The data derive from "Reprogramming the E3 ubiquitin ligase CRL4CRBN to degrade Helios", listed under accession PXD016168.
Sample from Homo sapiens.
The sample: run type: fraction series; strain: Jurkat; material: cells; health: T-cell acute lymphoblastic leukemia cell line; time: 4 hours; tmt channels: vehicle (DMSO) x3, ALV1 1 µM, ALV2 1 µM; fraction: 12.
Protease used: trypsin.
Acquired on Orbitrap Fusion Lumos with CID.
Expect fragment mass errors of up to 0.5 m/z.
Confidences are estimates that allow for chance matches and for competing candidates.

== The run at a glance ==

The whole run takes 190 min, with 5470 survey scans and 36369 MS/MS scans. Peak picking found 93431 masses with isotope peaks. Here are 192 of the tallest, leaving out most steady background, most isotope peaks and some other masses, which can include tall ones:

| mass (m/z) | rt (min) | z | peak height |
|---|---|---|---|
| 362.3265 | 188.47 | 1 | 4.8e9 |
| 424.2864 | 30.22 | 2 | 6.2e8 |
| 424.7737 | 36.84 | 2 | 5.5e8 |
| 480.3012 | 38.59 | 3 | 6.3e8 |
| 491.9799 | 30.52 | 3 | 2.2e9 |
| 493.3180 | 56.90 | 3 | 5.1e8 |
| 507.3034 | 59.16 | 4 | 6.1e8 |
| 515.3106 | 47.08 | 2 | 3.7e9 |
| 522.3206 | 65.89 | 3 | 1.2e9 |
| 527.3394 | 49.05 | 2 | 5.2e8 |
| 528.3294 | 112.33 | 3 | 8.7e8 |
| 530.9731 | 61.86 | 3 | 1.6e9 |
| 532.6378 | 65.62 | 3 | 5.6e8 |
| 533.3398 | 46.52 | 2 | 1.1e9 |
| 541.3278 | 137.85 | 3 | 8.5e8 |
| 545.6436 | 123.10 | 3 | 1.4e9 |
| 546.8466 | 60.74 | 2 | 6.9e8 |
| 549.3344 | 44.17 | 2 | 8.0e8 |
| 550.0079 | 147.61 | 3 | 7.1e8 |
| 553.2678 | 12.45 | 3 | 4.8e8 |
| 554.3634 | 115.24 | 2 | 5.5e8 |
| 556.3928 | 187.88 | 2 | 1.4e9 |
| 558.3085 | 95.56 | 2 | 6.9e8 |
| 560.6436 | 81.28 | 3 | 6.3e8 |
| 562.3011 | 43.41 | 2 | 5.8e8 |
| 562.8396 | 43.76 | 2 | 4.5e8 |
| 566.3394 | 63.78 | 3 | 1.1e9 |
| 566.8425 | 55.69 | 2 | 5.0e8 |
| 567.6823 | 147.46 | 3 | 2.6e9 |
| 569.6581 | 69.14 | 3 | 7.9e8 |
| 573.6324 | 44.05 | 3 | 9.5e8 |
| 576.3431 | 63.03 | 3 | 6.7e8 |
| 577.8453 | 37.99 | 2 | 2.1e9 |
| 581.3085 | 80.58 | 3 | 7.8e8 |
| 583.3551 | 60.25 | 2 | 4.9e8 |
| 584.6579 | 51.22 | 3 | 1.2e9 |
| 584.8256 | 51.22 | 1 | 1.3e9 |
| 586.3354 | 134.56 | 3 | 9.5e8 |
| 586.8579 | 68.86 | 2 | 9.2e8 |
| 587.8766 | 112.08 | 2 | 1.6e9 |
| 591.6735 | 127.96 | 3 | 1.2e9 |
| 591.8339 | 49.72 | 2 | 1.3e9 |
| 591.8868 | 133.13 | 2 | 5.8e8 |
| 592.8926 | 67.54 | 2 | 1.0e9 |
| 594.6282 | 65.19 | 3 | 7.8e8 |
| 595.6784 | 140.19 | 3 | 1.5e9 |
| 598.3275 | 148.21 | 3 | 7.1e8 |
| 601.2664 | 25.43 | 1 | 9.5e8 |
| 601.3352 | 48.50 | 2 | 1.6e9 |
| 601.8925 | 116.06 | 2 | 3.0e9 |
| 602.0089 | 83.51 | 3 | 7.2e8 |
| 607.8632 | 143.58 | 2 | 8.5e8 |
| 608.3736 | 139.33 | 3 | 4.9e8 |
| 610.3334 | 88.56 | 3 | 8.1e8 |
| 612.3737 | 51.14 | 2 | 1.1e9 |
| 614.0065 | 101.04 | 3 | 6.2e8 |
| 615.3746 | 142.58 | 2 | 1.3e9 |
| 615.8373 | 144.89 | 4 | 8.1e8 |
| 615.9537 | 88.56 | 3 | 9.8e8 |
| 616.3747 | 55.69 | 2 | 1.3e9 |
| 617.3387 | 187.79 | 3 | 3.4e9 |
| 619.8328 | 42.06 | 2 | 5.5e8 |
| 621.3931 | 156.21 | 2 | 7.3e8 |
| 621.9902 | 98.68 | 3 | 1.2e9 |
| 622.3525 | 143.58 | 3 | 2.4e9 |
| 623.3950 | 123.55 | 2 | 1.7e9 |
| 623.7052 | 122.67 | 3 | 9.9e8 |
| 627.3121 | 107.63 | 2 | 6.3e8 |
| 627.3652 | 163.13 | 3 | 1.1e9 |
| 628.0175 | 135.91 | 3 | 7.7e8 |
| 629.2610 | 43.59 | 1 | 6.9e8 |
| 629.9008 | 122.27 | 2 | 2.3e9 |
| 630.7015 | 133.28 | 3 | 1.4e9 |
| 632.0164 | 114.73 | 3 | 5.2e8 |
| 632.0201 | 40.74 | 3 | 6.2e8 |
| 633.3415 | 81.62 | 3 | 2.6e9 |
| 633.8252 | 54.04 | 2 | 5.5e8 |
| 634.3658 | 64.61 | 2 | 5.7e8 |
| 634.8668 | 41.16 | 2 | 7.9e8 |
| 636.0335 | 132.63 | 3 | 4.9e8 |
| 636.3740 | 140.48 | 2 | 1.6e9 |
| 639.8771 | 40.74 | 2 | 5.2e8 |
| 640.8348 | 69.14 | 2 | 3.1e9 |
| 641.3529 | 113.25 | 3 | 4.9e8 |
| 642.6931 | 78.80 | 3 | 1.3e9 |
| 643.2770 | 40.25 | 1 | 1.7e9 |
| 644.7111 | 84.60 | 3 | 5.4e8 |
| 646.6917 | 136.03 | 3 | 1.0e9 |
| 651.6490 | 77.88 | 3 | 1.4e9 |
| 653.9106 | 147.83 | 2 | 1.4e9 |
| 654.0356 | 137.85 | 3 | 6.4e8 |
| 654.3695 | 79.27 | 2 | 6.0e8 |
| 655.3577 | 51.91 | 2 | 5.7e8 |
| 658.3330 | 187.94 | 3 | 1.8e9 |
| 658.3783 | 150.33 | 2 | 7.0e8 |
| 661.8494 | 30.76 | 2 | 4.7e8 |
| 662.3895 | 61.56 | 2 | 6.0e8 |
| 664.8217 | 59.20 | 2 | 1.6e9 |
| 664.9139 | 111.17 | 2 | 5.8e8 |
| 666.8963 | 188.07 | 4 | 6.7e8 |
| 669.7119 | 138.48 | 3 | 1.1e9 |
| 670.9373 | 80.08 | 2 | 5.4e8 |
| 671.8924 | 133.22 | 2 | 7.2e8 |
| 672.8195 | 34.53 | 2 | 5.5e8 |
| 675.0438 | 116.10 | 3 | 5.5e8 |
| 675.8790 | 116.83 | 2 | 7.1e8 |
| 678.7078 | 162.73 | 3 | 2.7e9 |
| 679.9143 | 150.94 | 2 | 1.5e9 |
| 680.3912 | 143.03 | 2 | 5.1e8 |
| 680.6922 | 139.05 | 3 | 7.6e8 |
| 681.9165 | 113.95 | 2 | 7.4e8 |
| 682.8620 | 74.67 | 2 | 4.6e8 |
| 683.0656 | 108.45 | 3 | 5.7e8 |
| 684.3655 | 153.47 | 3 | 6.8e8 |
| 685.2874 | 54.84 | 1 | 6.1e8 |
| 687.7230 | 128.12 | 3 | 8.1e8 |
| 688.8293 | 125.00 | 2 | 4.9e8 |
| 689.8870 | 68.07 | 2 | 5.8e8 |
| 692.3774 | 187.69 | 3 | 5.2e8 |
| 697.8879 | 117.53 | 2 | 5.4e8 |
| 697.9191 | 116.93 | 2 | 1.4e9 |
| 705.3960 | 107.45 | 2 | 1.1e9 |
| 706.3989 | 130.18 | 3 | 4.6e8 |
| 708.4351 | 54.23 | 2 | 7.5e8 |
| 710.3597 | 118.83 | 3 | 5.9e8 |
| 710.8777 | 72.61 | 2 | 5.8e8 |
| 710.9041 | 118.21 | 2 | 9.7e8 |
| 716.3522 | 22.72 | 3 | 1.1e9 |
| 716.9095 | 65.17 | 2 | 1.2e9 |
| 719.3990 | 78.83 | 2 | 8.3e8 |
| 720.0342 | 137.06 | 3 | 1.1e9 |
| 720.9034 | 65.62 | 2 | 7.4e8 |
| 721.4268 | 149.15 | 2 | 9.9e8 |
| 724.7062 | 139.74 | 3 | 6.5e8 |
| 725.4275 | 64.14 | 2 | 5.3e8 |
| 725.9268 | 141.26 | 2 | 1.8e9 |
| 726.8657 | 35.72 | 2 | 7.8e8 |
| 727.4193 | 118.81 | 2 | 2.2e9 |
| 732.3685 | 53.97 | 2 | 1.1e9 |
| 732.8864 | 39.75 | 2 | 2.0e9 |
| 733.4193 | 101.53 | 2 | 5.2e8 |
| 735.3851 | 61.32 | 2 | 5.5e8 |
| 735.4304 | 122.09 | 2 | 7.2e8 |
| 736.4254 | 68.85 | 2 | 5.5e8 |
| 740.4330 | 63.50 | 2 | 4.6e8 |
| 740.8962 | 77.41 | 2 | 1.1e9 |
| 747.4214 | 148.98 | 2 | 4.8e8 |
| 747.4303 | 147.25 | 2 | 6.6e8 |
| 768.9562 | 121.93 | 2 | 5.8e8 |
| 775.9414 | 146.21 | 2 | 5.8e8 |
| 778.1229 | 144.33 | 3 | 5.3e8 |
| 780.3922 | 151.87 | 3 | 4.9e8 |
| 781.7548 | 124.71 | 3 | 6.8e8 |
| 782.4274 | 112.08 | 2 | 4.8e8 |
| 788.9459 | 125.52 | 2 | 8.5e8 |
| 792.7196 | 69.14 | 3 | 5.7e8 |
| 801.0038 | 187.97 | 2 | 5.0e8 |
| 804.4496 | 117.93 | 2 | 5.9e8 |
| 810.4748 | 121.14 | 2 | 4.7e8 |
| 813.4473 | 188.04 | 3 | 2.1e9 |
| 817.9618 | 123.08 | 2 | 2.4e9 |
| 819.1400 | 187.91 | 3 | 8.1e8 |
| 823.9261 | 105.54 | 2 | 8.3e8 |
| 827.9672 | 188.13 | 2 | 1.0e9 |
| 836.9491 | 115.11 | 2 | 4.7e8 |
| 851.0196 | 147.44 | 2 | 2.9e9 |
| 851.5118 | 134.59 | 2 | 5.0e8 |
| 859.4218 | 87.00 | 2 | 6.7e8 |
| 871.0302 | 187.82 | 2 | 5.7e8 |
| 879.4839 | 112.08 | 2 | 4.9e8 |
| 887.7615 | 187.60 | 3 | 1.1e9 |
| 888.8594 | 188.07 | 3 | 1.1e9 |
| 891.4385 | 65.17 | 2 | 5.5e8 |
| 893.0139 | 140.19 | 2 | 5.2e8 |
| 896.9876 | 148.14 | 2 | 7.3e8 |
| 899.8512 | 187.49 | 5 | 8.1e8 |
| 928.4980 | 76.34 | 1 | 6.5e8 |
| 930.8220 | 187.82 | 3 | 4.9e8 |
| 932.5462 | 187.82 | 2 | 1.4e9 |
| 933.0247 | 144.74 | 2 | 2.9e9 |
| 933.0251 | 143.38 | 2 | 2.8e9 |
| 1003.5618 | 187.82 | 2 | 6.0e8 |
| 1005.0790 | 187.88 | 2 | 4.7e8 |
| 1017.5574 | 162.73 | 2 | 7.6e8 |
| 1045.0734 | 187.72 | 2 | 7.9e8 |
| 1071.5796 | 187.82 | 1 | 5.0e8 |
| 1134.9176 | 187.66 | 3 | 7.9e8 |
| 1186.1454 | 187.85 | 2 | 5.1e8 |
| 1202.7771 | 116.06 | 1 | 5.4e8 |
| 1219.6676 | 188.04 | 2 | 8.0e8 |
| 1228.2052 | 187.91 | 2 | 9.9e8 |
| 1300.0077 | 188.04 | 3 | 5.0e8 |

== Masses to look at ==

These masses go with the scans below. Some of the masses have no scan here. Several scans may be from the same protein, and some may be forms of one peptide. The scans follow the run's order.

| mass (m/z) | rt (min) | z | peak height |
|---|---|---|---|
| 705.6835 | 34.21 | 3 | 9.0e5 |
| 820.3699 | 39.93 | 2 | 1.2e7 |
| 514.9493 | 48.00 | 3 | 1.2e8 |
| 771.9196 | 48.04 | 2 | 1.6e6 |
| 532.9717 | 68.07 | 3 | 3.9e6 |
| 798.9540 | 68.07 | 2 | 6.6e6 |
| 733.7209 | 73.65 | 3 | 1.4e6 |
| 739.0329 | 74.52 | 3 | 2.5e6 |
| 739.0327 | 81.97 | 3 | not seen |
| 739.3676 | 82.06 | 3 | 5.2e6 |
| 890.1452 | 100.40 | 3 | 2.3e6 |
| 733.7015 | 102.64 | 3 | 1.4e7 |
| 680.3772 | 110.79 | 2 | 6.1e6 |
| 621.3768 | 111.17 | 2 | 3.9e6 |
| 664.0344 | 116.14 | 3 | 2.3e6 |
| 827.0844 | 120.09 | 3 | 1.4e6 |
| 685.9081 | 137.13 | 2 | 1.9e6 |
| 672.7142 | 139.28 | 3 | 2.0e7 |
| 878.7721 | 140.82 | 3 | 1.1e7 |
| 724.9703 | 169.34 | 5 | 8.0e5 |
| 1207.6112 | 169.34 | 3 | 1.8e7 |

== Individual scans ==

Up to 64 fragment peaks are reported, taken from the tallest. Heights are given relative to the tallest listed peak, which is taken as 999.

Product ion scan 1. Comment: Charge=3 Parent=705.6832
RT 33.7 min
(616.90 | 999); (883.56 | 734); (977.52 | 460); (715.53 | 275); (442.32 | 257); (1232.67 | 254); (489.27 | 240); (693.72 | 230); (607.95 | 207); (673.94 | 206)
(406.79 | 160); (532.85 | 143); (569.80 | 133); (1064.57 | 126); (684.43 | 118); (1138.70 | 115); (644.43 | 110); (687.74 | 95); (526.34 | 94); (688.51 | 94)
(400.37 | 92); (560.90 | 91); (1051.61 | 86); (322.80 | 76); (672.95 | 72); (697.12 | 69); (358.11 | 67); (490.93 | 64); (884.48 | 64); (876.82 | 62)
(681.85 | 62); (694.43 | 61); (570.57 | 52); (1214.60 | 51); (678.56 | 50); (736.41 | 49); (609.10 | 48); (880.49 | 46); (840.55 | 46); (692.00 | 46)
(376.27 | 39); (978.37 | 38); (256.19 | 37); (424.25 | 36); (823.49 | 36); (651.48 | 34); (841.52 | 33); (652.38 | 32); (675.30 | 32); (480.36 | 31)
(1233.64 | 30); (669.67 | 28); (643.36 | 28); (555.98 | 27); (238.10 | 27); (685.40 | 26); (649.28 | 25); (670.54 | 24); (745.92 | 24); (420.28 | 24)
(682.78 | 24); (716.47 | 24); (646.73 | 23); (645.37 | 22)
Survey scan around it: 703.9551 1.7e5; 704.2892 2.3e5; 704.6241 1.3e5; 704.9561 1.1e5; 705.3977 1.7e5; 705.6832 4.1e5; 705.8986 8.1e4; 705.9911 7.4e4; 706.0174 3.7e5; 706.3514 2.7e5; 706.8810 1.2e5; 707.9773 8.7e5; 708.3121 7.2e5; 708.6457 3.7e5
Ion assignments: 420.28 -> y4+, 649.28 -> y6+, 823.49 -> y8+, 880.49 -> y9+, 977.52 -> y10+, 489.27 -> y10++, 1064.57 -> y11+, 532.85 -> y11++, 1232.67 -> y13+, 616.90 -> y13++, 400.37 -> b2+, 644.43 -> b4+, 715.53 -> b5+, 406.79 -> b6++, 883.56 -> b7+, 442.32 -> b7++, 1051.61 -> b9+, 526.34 -> b9++, 1138.70 -> b10+, 569.80 -> b10++, 1214.60 -> y13-H2O+, 607.95 -> y13-H2O++, 560.90 -> b10-H2O++, 645.37 -> b4+ iso1, 716.47 -> b5+ iso1, 884.48 -> b7+ iso1, 978.37 -> y10+ iso1, 1233.64 -> y13+ iso1
ID: (tmt)-AVPM(ox)APAPASPGSSNDSSAR (firm, 99%)
Protein: Microtubule-associated protein 1S (MAP1S, Q66K74)

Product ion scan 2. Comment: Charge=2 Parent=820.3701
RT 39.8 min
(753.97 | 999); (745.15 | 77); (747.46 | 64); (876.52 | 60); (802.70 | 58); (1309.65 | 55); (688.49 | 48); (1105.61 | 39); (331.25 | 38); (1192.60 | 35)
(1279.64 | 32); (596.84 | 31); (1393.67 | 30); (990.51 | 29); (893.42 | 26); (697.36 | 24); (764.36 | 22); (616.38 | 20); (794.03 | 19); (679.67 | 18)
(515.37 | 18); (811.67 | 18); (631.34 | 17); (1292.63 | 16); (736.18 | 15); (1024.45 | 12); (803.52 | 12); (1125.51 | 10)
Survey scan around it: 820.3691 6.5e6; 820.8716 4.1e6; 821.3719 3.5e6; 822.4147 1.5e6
Ion assignments: 764.36 -> y7+, 893.42 -> y8+, 1024.45 -> y9+, 1125.51 -> y10+, 1309.65 -> y12+, 331.25 -> b1+, 515.37 -> b3+, 616.38 -> b4+, 747.46 -> b5+, 876.52 -> b6+, 990.51 -> b7+, 1105.61 -> b8+, 1192.60 -> b9+, 1279.64 -> b10+, 1393.67 -> b11+
ID: (tmt)-TPSTMENDSSNLD (firm, 99%)
Protein: Ubiquitin-associated protein 2-like (UBAP2L, Q14157)

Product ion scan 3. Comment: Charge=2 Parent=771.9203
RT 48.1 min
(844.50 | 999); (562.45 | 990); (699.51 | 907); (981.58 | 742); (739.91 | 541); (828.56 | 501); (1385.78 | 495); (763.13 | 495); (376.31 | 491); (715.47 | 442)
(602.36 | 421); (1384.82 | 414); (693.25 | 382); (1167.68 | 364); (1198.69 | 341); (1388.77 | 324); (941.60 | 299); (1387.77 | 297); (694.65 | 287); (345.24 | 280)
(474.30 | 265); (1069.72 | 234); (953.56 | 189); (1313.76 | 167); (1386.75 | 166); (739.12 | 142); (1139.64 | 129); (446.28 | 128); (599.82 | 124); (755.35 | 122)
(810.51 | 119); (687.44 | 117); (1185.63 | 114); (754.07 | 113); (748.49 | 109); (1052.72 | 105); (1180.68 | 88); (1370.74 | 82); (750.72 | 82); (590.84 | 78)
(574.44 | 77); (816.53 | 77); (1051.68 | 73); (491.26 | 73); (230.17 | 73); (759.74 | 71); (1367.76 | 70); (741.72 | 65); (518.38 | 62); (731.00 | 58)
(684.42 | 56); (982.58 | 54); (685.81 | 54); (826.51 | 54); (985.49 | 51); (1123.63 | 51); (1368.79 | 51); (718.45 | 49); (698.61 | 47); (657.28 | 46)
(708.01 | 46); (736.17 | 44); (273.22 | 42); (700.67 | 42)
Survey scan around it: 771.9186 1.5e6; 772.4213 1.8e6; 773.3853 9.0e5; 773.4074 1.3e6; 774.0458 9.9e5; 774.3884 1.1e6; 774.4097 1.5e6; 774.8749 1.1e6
Ion assignments: 376.31 -> y1+, 562.45 -> y2+, 699.51 -> y3+, 828.56 -> y4+, 941.60 -> y5+, 1069.72 -> y6+, 1198.69 -> y7+, 599.82 -> y7++, 345.24 -> b1+, 474.30 -> b2+, 602.36 -> b3+, 715.47 -> b4+, 844.50 -> b5+, 981.58 -> b6+, 1167.68 -> b7+, 810.51 -> y4-H2O+, 1051.68 -> y6-H2O+, 1052.72 -> y6-NH3+, 1180.68 -> y7-H2O+, 826.51 -> b5-H2O+, 446.28 -> a2+, 574.44 -> a3+, 687.44 -> a4+, 816.53 -> a5+, 953.56 -> a6+, 1139.64 -> a7+, 763.13 -> parent-H2O++, 700.67 -> y3+ iso1, 982.58 -> b6+ iso1
ID: (tmt)-DEQIEHWK(tmt) (firm, 99%)
Protein: Lysine-specific histone demethylase 1A (KDM1A, O60341)

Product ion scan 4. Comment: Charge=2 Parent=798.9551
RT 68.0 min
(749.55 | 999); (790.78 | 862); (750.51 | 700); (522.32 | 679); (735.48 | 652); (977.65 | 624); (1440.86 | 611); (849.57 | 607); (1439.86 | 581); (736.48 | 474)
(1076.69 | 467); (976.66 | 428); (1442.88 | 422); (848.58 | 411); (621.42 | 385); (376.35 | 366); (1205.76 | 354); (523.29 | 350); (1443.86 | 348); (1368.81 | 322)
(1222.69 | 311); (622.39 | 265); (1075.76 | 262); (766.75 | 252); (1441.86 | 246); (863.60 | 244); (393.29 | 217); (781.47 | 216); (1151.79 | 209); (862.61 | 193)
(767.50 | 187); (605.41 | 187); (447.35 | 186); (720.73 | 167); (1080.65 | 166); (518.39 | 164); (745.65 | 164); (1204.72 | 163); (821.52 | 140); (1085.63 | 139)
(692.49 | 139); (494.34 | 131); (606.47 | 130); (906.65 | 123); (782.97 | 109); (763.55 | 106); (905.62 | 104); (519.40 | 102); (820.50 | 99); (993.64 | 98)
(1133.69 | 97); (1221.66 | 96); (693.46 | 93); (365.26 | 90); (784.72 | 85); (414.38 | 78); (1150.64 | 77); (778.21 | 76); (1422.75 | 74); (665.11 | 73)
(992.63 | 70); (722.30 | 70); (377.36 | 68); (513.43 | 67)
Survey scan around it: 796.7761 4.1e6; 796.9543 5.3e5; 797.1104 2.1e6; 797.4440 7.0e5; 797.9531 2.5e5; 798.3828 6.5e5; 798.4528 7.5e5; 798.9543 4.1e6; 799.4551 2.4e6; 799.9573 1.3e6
Ion assignments: 376.35 -> y1+, 447.35 -> y2+, 518.39 -> y3+, 605.41 -> y4+, 692.49 -> y5+, 749.55 -> y6+, 862.61 -> y7+, 976.66 -> y8+, 1075.76 -> y9+, 1204.72 -> y10+, 393.29 -> b1+, 522.32 -> b2+, 621.42 -> b3+, 735.48 -> b4+, 848.58 -> b5+, 905.62 -> b6+, 992.63 -> b7+, 1150.64 -> b9+, 1221.66 -> b10+, 1133.69 -> b9-NH3+, 365.26 -> a1+, 494.34 -> a2+, 377.36 -> y1+ iso1
ID: (tmt)-YEVNIGSSAAK(tmt) (firm, 99%)
Protein: Protocadherin Fat 1 (FAT1, Q14517)

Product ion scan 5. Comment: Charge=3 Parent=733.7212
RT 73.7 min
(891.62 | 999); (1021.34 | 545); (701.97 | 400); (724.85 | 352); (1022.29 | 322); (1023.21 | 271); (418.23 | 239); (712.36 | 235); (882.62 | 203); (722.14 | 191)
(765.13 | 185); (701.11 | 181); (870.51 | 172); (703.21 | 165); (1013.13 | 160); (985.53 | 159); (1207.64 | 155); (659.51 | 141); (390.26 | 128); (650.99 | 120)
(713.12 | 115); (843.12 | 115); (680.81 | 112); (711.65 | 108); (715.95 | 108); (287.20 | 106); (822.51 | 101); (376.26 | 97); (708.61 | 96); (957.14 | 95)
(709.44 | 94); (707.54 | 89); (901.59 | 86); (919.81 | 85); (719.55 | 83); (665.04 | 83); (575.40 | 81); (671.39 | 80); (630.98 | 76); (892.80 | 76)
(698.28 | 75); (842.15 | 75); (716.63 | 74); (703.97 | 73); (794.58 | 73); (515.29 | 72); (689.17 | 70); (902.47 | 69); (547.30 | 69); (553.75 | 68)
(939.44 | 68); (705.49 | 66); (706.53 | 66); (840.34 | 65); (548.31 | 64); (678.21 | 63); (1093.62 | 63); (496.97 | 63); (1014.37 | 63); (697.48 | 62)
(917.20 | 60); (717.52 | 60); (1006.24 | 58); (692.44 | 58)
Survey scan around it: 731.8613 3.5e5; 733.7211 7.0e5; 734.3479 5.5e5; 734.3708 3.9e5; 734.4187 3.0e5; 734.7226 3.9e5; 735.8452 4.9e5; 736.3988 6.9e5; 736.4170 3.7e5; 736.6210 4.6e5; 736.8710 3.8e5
Ion assignments: 671.39 -> y7+, 882.62 -> y10+, 939.44 -> y11+, 1093.62 -> y13+, 547.30 -> y13++, 1207.64 -> y15+, 843.12 -> y19++, 891.62 -> y20++, 957.14 -> y21++, 287.20 -> b1+, 418.23 -> b2+, 515.29 -> b3+, 822.51 -> b6+, 496.97 -> b7++, 630.98 -> b11++, 659.51 -> b12++, 765.13 -> b15++, 842.15 -> b17++, 870.51 -> b18++, 1013.13 -> b21++, 390.26 -> a2+
ID: (tmt)-GMPPPLR(me)GGPGGPGGPGGPMGR (good, 90%)
Protein: RNA-binding protein EWS (EWSR1, Q01844)

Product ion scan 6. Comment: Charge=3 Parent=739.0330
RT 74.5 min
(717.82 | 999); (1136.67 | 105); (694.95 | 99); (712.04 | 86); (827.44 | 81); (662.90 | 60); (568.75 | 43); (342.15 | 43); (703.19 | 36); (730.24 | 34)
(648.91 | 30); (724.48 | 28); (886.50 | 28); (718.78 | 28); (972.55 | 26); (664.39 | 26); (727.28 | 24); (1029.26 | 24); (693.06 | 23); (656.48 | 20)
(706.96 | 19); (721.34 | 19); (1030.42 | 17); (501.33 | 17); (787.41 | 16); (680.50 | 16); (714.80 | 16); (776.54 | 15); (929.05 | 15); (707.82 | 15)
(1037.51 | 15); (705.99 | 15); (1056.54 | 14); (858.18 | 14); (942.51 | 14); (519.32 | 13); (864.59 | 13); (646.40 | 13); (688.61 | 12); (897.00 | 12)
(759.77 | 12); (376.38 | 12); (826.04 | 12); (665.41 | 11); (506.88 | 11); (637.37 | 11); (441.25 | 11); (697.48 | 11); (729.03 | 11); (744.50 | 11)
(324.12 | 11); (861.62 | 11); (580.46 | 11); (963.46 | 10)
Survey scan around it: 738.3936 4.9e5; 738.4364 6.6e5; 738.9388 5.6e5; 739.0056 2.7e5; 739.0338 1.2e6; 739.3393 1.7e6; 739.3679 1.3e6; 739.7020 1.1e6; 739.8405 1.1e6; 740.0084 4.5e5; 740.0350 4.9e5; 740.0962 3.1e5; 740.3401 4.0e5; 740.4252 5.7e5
Ion assignments: 664.39 -> y6+, 827.44 -> y7+, 694.95 -> b10++, 972.55 -> b15++, 342.15 -> y3-NH3+, 665.41 -> y6+ iso1
ID: (tmt)-RLPTPSMM(ox)NDYYAASPR (fair, 80%); (tmt)-RLPTPSM(ox)MNDYYAASPR (speculative, 20%)
Protein: Zinc finger protein 638 (ZNF638, Q14966)

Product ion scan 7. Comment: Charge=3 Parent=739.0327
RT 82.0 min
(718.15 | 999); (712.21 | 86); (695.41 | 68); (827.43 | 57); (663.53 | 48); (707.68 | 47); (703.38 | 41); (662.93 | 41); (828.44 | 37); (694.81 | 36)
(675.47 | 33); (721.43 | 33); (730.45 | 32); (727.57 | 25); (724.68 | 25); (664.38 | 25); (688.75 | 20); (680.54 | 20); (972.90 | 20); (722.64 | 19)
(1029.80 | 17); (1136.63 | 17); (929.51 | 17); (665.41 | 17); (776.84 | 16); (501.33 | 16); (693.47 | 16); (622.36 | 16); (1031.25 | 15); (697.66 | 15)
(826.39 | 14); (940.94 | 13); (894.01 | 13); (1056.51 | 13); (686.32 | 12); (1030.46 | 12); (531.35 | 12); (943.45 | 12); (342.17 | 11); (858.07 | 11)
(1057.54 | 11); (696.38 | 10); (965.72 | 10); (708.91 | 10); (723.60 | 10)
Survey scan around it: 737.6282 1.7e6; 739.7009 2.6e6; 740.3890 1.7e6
Ion assignments: 827.43 -> y7+, 694.81 -> b10++, 828.44 -> y7+ iso1
ID: (tmt)-RLPTPSMM(ox)NDYYAASPR (tentative, 50%); (tmt)-RLPTPSM(ox)MNDYYAASPR (tentative, 40%)
Protein: Zinc finger protein 638 (ZNF638, Q14966)

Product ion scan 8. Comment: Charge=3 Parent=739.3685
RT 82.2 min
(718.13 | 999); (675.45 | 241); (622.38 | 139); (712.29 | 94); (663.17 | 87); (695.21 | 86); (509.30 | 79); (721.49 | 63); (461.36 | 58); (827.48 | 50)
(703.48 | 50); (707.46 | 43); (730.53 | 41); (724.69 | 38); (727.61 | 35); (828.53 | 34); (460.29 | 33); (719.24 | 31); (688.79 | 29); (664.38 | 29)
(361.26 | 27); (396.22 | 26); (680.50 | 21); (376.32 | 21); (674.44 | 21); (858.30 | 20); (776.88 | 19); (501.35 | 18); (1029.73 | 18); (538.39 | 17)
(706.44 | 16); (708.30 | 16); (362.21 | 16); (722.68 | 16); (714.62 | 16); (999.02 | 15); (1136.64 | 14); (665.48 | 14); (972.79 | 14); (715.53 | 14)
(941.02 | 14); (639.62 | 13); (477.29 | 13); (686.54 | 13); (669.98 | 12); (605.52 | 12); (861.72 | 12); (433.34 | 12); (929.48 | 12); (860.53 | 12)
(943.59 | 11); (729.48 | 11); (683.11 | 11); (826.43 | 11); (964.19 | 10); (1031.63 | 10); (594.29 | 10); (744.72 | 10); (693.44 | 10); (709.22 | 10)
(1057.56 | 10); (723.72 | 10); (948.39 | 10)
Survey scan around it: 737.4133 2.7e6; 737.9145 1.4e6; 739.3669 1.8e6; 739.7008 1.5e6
Ion assignments: 827.48 -> y7+, 695.21 -> b10++, 680.50 -> b4-NH3+, 828.53 -> y7+ iso1
ID: (tmt)-RLPTPSM(ox)MNDYYAASPR picked at isotope +1 (speculative, 20%); (tmt)-RLPTPSMM(ox)NDYYAASPR picked at isotope +1 (speculative, 10%)
Protein: Zinc finger protein 638 (ZNF638, Q14966), if the peptide is right

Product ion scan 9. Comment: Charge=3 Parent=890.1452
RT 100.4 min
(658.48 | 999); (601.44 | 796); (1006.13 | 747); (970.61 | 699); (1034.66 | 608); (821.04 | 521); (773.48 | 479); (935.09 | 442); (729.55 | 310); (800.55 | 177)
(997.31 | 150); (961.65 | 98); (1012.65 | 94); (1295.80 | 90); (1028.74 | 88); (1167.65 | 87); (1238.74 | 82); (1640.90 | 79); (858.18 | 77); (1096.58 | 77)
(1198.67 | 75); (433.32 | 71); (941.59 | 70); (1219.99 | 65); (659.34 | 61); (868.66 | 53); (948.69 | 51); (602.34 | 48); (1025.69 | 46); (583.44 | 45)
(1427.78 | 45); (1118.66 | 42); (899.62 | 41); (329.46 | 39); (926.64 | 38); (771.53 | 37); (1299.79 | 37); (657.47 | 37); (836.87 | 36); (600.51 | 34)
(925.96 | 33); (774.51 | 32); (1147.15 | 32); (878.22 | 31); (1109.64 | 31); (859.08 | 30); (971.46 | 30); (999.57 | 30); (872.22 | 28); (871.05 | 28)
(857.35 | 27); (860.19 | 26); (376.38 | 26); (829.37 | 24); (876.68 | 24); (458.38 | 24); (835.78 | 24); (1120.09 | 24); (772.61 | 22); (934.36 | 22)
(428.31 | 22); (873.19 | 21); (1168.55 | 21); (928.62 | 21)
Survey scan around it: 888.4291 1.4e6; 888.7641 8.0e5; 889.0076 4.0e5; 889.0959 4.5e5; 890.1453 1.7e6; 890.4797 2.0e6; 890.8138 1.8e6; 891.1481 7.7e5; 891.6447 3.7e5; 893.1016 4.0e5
Ion assignments: 376.38 -> y1+, 433.32 -> y2+, 601.44 -> y4+, 658.48 -> y5+, 729.55 -> y6+, 800.55 -> y7+, 899.62 -> y8+, 1028.74 -> y9+, 948.69 -> y18++, 458.38 -> b2+, 773.48 -> b5+, 941.59 -> b7+, 1012.65 -> b8+, 1198.67 -> b10+, 1299.79 -> b11+, 1427.78 -> b12+, 771.53 -> b13++, 1640.90 -> b14+, 821.04 -> b14++, 935.09 -> b16++, 970.61 -> b17++, 1006.13 -> b18++, 1034.66 -> b19++, 1118.66 -> b21++, 1147.15 -> b22++, 583.44 -> y4-H2O+, 876.68 -> b15-H2O++, 961.65 -> b17-H2O++, 997.31 -> b18-H2O++, 1025.69 -> b19-H2O++, 602.34 -> y4+ iso1, 659.34 -> y5+ iso1, 774.51 -> b5+ iso1
ID: (tmt)-VEN(deam)SIPAAGETQNVEVAAGPAGK(tmt) (fair, 80%)
Protein: Spliceosome associated factor 3, U4/U6 recycling protein (SART3, Q15020), if the peptide is right

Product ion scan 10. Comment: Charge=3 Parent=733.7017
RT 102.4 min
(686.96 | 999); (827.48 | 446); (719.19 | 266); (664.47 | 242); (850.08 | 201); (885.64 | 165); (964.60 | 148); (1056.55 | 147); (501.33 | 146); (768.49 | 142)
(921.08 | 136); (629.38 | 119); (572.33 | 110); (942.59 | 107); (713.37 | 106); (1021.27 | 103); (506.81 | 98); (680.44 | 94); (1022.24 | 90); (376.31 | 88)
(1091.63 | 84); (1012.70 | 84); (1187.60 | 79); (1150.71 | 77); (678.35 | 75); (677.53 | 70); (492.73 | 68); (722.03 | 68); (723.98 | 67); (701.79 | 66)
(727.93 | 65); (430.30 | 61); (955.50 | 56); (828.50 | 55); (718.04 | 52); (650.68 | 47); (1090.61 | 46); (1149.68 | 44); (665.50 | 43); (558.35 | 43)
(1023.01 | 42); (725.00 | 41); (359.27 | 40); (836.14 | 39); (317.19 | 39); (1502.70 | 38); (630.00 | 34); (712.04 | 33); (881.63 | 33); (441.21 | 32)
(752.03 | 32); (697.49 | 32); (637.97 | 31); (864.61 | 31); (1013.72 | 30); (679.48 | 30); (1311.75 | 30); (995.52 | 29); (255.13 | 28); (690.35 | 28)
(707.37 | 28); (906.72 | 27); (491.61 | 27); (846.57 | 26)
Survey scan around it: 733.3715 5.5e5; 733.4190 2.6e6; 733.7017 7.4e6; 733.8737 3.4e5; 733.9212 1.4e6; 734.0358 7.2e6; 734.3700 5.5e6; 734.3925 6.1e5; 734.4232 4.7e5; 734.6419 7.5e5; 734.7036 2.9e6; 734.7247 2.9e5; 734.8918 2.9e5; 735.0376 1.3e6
Ion assignments: 359.27 -> y3+, 430.30 -> y4+, 501.33 -> y5+, 664.47 -> y6+, 827.48 -> y7+, 942.59 -> y8+, 1056.55 -> y9+, 1187.60 -> y10+, 1502.70 -> y13+, 752.03 -> y13++, 697.49 -> b4+, 881.63 -> b6+, 1012.70 -> b7+, 506.81 -> b7++, 572.33 -> b8++, 629.38 -> b9++, 686.96 -> b10++, 768.49 -> b11++, 850.08 -> b12++, 885.64 -> b13++, 921.08 -> b14++, 964.60 -> b15++, 680.44 -> b4-NH3+, 864.61 -> b6-NH3+, 955.50 -> b15-H2O++, 665.50 -> y6+ iso1, 828.50 -> y7+ iso1, 1013.72 -> b7+ iso1
ID: (tmt)-RLPTPSMMNDYYAASPR (firm, 99%)
Protein: Zinc finger protein 638 (ZNF638, Q14966)

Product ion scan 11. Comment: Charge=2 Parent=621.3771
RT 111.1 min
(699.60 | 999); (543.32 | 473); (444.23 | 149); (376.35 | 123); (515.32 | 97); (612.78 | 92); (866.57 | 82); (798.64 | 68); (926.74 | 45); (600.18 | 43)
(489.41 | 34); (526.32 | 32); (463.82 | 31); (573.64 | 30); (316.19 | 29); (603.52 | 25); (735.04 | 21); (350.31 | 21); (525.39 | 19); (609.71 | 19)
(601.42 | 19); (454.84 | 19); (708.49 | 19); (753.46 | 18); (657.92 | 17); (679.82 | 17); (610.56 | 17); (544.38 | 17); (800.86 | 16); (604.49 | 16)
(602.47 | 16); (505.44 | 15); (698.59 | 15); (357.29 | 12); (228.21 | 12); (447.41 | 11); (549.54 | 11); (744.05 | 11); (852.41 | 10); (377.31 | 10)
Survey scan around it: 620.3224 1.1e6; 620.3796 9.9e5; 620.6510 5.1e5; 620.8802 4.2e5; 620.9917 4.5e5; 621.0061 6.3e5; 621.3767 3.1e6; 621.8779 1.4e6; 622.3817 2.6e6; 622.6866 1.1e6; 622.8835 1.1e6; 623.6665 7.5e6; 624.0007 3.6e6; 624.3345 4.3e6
Ion assignments: 376.35 -> y1+, 489.41 -> y2+, 699.60 -> y4+, 350.31 -> y4++, 798.64 -> y5+, 926.74 -> y6+, 463.82 -> y6++, 316.19 -> b2+, 444.23 -> b3+, 543.32 -> b4+, 753.46 -> b6+, 866.57 -> b7+, 526.32 -> b4-NH3+, 515.32 -> a4+, 612.78 -> parent-H2O++, 377.31 -> y1+ iso1, 544.38 -> b4+ iso1
ID: WEQVPLIK(tmt) (firm, 99%)
Protein: Thymidylate kinase (DTYMK, P23919)

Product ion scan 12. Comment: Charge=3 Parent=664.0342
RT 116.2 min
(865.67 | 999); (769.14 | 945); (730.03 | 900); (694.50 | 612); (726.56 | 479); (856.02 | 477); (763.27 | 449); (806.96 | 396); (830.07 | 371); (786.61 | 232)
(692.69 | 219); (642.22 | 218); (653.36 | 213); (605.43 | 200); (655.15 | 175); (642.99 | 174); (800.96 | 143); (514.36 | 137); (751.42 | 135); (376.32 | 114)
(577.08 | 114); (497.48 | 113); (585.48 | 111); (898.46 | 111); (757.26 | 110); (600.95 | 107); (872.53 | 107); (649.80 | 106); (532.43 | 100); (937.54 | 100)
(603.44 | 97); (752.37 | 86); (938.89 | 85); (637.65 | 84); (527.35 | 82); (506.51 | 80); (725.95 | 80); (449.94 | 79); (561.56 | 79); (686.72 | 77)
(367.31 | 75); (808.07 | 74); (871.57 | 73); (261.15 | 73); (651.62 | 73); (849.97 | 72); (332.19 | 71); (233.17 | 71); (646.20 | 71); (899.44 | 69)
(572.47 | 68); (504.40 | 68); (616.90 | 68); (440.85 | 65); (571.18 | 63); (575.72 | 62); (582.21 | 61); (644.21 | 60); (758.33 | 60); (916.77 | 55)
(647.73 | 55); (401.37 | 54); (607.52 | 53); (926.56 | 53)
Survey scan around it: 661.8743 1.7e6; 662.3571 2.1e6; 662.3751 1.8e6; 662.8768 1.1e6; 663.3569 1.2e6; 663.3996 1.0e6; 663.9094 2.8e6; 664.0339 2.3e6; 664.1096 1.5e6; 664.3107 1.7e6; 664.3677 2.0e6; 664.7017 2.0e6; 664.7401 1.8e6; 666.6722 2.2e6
Ion assignments: nothing assigned
ID: unassigned

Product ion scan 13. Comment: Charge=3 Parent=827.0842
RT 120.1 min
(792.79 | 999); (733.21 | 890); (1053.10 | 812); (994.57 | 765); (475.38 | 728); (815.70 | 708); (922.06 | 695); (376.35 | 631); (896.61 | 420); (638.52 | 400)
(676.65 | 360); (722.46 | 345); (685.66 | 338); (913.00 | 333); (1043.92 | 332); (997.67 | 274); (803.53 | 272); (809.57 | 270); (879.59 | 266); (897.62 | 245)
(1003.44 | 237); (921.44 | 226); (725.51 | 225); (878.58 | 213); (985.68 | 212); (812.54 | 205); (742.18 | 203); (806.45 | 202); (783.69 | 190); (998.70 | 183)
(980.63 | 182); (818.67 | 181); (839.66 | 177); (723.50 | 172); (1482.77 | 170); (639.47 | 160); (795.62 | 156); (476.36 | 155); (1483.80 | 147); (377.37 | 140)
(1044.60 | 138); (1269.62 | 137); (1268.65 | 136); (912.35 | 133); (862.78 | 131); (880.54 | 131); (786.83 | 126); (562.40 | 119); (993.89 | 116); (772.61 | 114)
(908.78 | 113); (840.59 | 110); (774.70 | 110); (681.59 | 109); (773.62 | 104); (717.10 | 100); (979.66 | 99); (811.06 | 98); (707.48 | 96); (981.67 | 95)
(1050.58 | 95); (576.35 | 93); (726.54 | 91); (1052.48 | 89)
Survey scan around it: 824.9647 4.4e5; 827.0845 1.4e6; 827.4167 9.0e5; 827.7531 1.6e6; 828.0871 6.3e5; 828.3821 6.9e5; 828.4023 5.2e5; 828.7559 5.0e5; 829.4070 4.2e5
Ion assignments: 376.35 -> y1+, 475.38 -> y2+, 638.52 -> y3+, 725.51 -> y4+, 839.66 -> y5+, 896.61 -> y6+, 997.67 -> y7+, 562.40 -> b3+, 722.46 -> b4+, 1050.58 -> b8+, 1268.65 -> b10+, 685.66 -> b11++, 1482.77 -> b12+, 742.18 -> b12++, 792.79 -> b13++, 921.44 -> b16++, 707.48 -> y4-H2O+, 979.66 -> y7-H2O+, 980.63 -> y7-NH3+, 676.65 -> b11-H2O++, 733.21 -> b12-H2O++, 783.69 -> b13-H2O++, 879.59 -> y15++ or y6-NH3+, 1052.48 -> b18++ or y18++, 476.36 -> y2+ iso1, 639.47 -> y3+ iso1, 723.50 -> b4+ iso1, 726.54 -> y4+ iso1, 840.59 -> y5+ iso1, 897.62 -> y6+ iso1, 981.67 -> y7-NH3+ iso1, 998.70 -> y7+ iso1, 1483.80 -> b12+ iso1
ID: (tmt)-FGQC(cam)PGSSSMTLTGNSYVK(tmt) (firm, 99%)
Protein: Protocadherin Fat 1 (FAT1, Q14517)

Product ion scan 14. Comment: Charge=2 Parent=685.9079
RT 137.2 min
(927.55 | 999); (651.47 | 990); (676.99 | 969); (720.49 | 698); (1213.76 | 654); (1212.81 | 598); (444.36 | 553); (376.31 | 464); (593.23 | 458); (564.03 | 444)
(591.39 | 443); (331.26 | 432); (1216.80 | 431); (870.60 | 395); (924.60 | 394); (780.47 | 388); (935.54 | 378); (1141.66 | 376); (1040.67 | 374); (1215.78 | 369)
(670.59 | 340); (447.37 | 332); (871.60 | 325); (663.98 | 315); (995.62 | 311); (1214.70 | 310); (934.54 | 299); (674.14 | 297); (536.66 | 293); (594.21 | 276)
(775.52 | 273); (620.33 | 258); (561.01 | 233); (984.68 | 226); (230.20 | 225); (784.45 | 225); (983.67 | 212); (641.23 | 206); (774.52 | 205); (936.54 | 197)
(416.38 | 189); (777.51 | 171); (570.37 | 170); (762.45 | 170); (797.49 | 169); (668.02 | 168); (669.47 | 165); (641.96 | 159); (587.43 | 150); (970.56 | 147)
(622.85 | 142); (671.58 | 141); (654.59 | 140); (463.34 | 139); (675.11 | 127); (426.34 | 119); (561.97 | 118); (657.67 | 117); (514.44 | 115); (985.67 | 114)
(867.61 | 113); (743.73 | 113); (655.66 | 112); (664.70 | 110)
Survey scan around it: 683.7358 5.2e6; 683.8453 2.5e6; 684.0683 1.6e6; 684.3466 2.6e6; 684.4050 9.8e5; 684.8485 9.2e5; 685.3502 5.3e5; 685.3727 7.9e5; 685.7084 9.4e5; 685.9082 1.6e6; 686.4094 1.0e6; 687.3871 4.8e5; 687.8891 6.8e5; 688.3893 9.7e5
Ion assignments: 376.31 -> y1+, 447.37 -> y2+, 651.47 -> y4+, 780.47 -> y5+, 927.55 -> y6+, 1040.67 -> y7+, 331.26 -> b1+, 444.36 -> b2+, 591.39 -> b3+, 720.49 -> b4+, 777.51 -> b5+, 924.60 -> b6+, 995.62 -> b7+, 762.45 -> y5-H2O+, 426.34 -> b2-H2O+, 416.38 -> a2+, 676.99 -> parent-H2O++
ID: (tmt)-TIFEGFAK(tmt) (firm, 99%)
Protein: Centrosomal protein of 104 kDa (CEP104, O60308)

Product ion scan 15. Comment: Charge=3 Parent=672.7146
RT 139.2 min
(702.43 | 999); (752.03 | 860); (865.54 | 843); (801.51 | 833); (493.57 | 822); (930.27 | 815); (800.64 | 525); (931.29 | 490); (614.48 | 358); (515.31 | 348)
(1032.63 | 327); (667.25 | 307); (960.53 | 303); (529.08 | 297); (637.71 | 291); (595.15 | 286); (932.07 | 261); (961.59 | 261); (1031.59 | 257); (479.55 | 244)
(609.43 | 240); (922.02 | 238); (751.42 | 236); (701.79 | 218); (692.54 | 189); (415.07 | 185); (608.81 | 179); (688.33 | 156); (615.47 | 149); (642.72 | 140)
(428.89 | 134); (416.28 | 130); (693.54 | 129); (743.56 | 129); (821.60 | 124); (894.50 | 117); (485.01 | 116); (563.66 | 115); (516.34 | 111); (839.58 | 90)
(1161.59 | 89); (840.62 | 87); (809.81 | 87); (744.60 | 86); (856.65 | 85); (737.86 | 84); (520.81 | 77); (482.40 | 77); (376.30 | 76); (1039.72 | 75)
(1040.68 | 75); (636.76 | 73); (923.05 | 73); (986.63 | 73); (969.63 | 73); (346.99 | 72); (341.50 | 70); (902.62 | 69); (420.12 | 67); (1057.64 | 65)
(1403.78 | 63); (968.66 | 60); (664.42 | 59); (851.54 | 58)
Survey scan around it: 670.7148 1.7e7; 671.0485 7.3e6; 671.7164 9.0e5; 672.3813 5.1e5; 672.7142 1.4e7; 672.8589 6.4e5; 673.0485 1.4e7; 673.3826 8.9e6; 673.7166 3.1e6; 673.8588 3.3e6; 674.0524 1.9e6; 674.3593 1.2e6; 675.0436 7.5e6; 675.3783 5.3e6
Ion assignments: 416.28 -> y3+, 515.31 -> y4+, 614.48 -> y5+, 743.56 -> y6+, 800.64 -> y7+, 960.53 -> y8+, 1031.59 -> y9+, 856.65 -> b5+, 428.89 -> b5++, 493.57 -> b6++, 529.08 -> b7++, 608.81 -> b8++, 637.71 -> b9++, 751.42 -> b11++, 1403.78 -> y12-NH3+, 482.40 -> b2-NH3+, 692.54 -> b4-NH3+, 839.58 -> b5-NH3+, 968.66 -> b6-NH3+, 1039.72 -> b7-NH3+, 701.79 -> b10++ or y12-H2O++, 615.47 -> y5+ iso1
ID: (tmt)-LRPLFEAC(cam)GEVVQIR (firm, 99%)
Protein: Spliceosome associated factor 3, U4/U6 recycling protein (SART3, Q15020)

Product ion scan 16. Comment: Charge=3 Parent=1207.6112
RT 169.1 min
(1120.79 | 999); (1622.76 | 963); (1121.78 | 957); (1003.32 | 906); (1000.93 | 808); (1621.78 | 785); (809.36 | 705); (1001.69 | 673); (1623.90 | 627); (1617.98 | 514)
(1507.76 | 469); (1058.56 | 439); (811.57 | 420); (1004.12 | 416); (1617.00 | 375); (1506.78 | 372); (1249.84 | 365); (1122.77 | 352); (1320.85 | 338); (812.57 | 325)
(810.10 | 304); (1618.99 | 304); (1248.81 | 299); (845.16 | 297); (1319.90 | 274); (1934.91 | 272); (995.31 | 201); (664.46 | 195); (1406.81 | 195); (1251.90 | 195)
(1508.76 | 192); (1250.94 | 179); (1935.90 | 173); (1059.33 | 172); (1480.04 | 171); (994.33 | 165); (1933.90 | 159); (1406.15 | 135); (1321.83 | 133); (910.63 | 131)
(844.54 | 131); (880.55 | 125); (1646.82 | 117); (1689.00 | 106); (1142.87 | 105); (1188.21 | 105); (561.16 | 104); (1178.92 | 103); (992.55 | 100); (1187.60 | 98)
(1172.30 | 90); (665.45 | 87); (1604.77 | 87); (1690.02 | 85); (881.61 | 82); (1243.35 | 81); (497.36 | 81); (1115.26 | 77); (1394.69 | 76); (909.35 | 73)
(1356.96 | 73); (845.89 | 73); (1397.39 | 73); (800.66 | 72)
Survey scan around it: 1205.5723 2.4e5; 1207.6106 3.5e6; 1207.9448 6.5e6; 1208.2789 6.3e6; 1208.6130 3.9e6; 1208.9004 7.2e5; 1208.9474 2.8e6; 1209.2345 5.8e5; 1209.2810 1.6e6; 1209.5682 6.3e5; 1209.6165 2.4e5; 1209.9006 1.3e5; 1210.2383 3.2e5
Ion assignments: 664.46 -> y4+, 811.57 -> y5+, 910.63 -> y6+, 1120.79 -> y8+, 561.16 -> y8++, 1248.81 -> y9+, 1319.90 -> y10+, 1617.00 -> y13+, 844.54 -> y14++, 1000.93 -> y17++, 1058.56 -> y18++, 1506.78 -> b12+, 1621.78 -> b13+, 1933.90 -> b16+, 1003.32 -> b17++, 1406.15 -> b25++, 497.36 -> b3-H2O+, 1604.77 -> b13-NH3+, 994.33 -> b17-H2O++, 1142.87 -> b20-H2O++, 665.45 -> y4+ iso1
ID: (tmt)-TPSTMENDSSNLDPSQAPSLAQPLVFSNSK(tmt) (good, 90%)
Protein: Ubiquitin-associated protein 2-like (UBAP2L, Q14157)

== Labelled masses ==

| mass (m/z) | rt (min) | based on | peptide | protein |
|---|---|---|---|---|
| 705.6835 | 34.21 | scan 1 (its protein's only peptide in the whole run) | (tmt)-AVPM(ox)APAPASPGSSNDSSAR | MAP1S (rests on one peptide) |
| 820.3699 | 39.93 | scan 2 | (tmt)-TPSTMENDSSNLD | UBAP2L |
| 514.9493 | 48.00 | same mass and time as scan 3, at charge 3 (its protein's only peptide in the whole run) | (tmt)-DEQIEHWK(tmt) | KDM1A (rests on one peptide) |
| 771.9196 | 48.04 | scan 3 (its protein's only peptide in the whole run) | (tmt)-DEQIEHWK(tmt) | KDM1A (rests on one peptide) |
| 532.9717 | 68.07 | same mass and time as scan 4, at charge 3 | (tmt)-YEVNIGSSAAK(tmt) | FAT1 |
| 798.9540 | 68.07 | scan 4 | (tmt)-YEVNIGSSAAK(tmt) | FAT1 |
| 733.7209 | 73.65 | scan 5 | (tmt)-GMPPPLR(me)GGPGGPGGPGGPMGR | EWSR1 |
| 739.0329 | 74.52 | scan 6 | (tmt)-RLPTPSMM(ox)NDYYAASPR (site uncertain) | ZNF638 |
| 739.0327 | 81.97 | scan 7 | (tmt)-RLPTPSMM(ox)NDYYAASPR (site uncertain) | ZNF638 |
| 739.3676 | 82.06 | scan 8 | (tmt)-RLPTPSM(ox)MNDYYAASPR picked at isotope +1 (only a guess) | ZNF638, if the peptide is right |
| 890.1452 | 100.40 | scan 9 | (tmt)-VEN(deam)SIPAAGETQNVEVAAGPAGK(tmt) (uncertain) | SART3, if the peptide is right |
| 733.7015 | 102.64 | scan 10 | (tmt)-RLPTPSMMNDYYAASPR | ZNF638 |
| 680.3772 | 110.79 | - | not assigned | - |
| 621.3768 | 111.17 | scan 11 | WEQVPLIK(tmt) | DTYMK |
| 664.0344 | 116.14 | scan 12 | not assigned | - |
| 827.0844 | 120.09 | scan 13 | (tmt)-FGQC(cam)PGSSSMTLTGNSYVK(tmt) | FAT1 |
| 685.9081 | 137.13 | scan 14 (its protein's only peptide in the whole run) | (tmt)-TIFEGFAK(tmt) | CEP104 (rests on one peptide) |
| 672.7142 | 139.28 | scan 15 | (tmt)-LRPLFEAC(cam)GEVVQIR | SART3 |
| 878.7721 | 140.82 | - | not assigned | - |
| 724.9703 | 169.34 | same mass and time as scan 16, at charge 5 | (tmt)-TPSTMENDSSNLDPSQAPSLAQPLVFSNSK(tmt) | UBAP2L |
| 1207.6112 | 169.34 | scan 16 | (tmt)-TPSTMENDSSNLDPSQAPSLAQPLVFSNSK(tmt) | UBAP2L |

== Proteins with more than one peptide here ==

- Scans 2 and 16: 2 peptides of Ubiquitin-associated protein 2-like (UBAP2L, Q14157). These scans cover residues 291-320 of its 1087 residues.
- Scans 4 and 13: 2 peptides of Protocadherin Fat 1 (FAT1, Q14517). These scans cover residues 2601-2611 and 3823-3841 of its 4588 residues.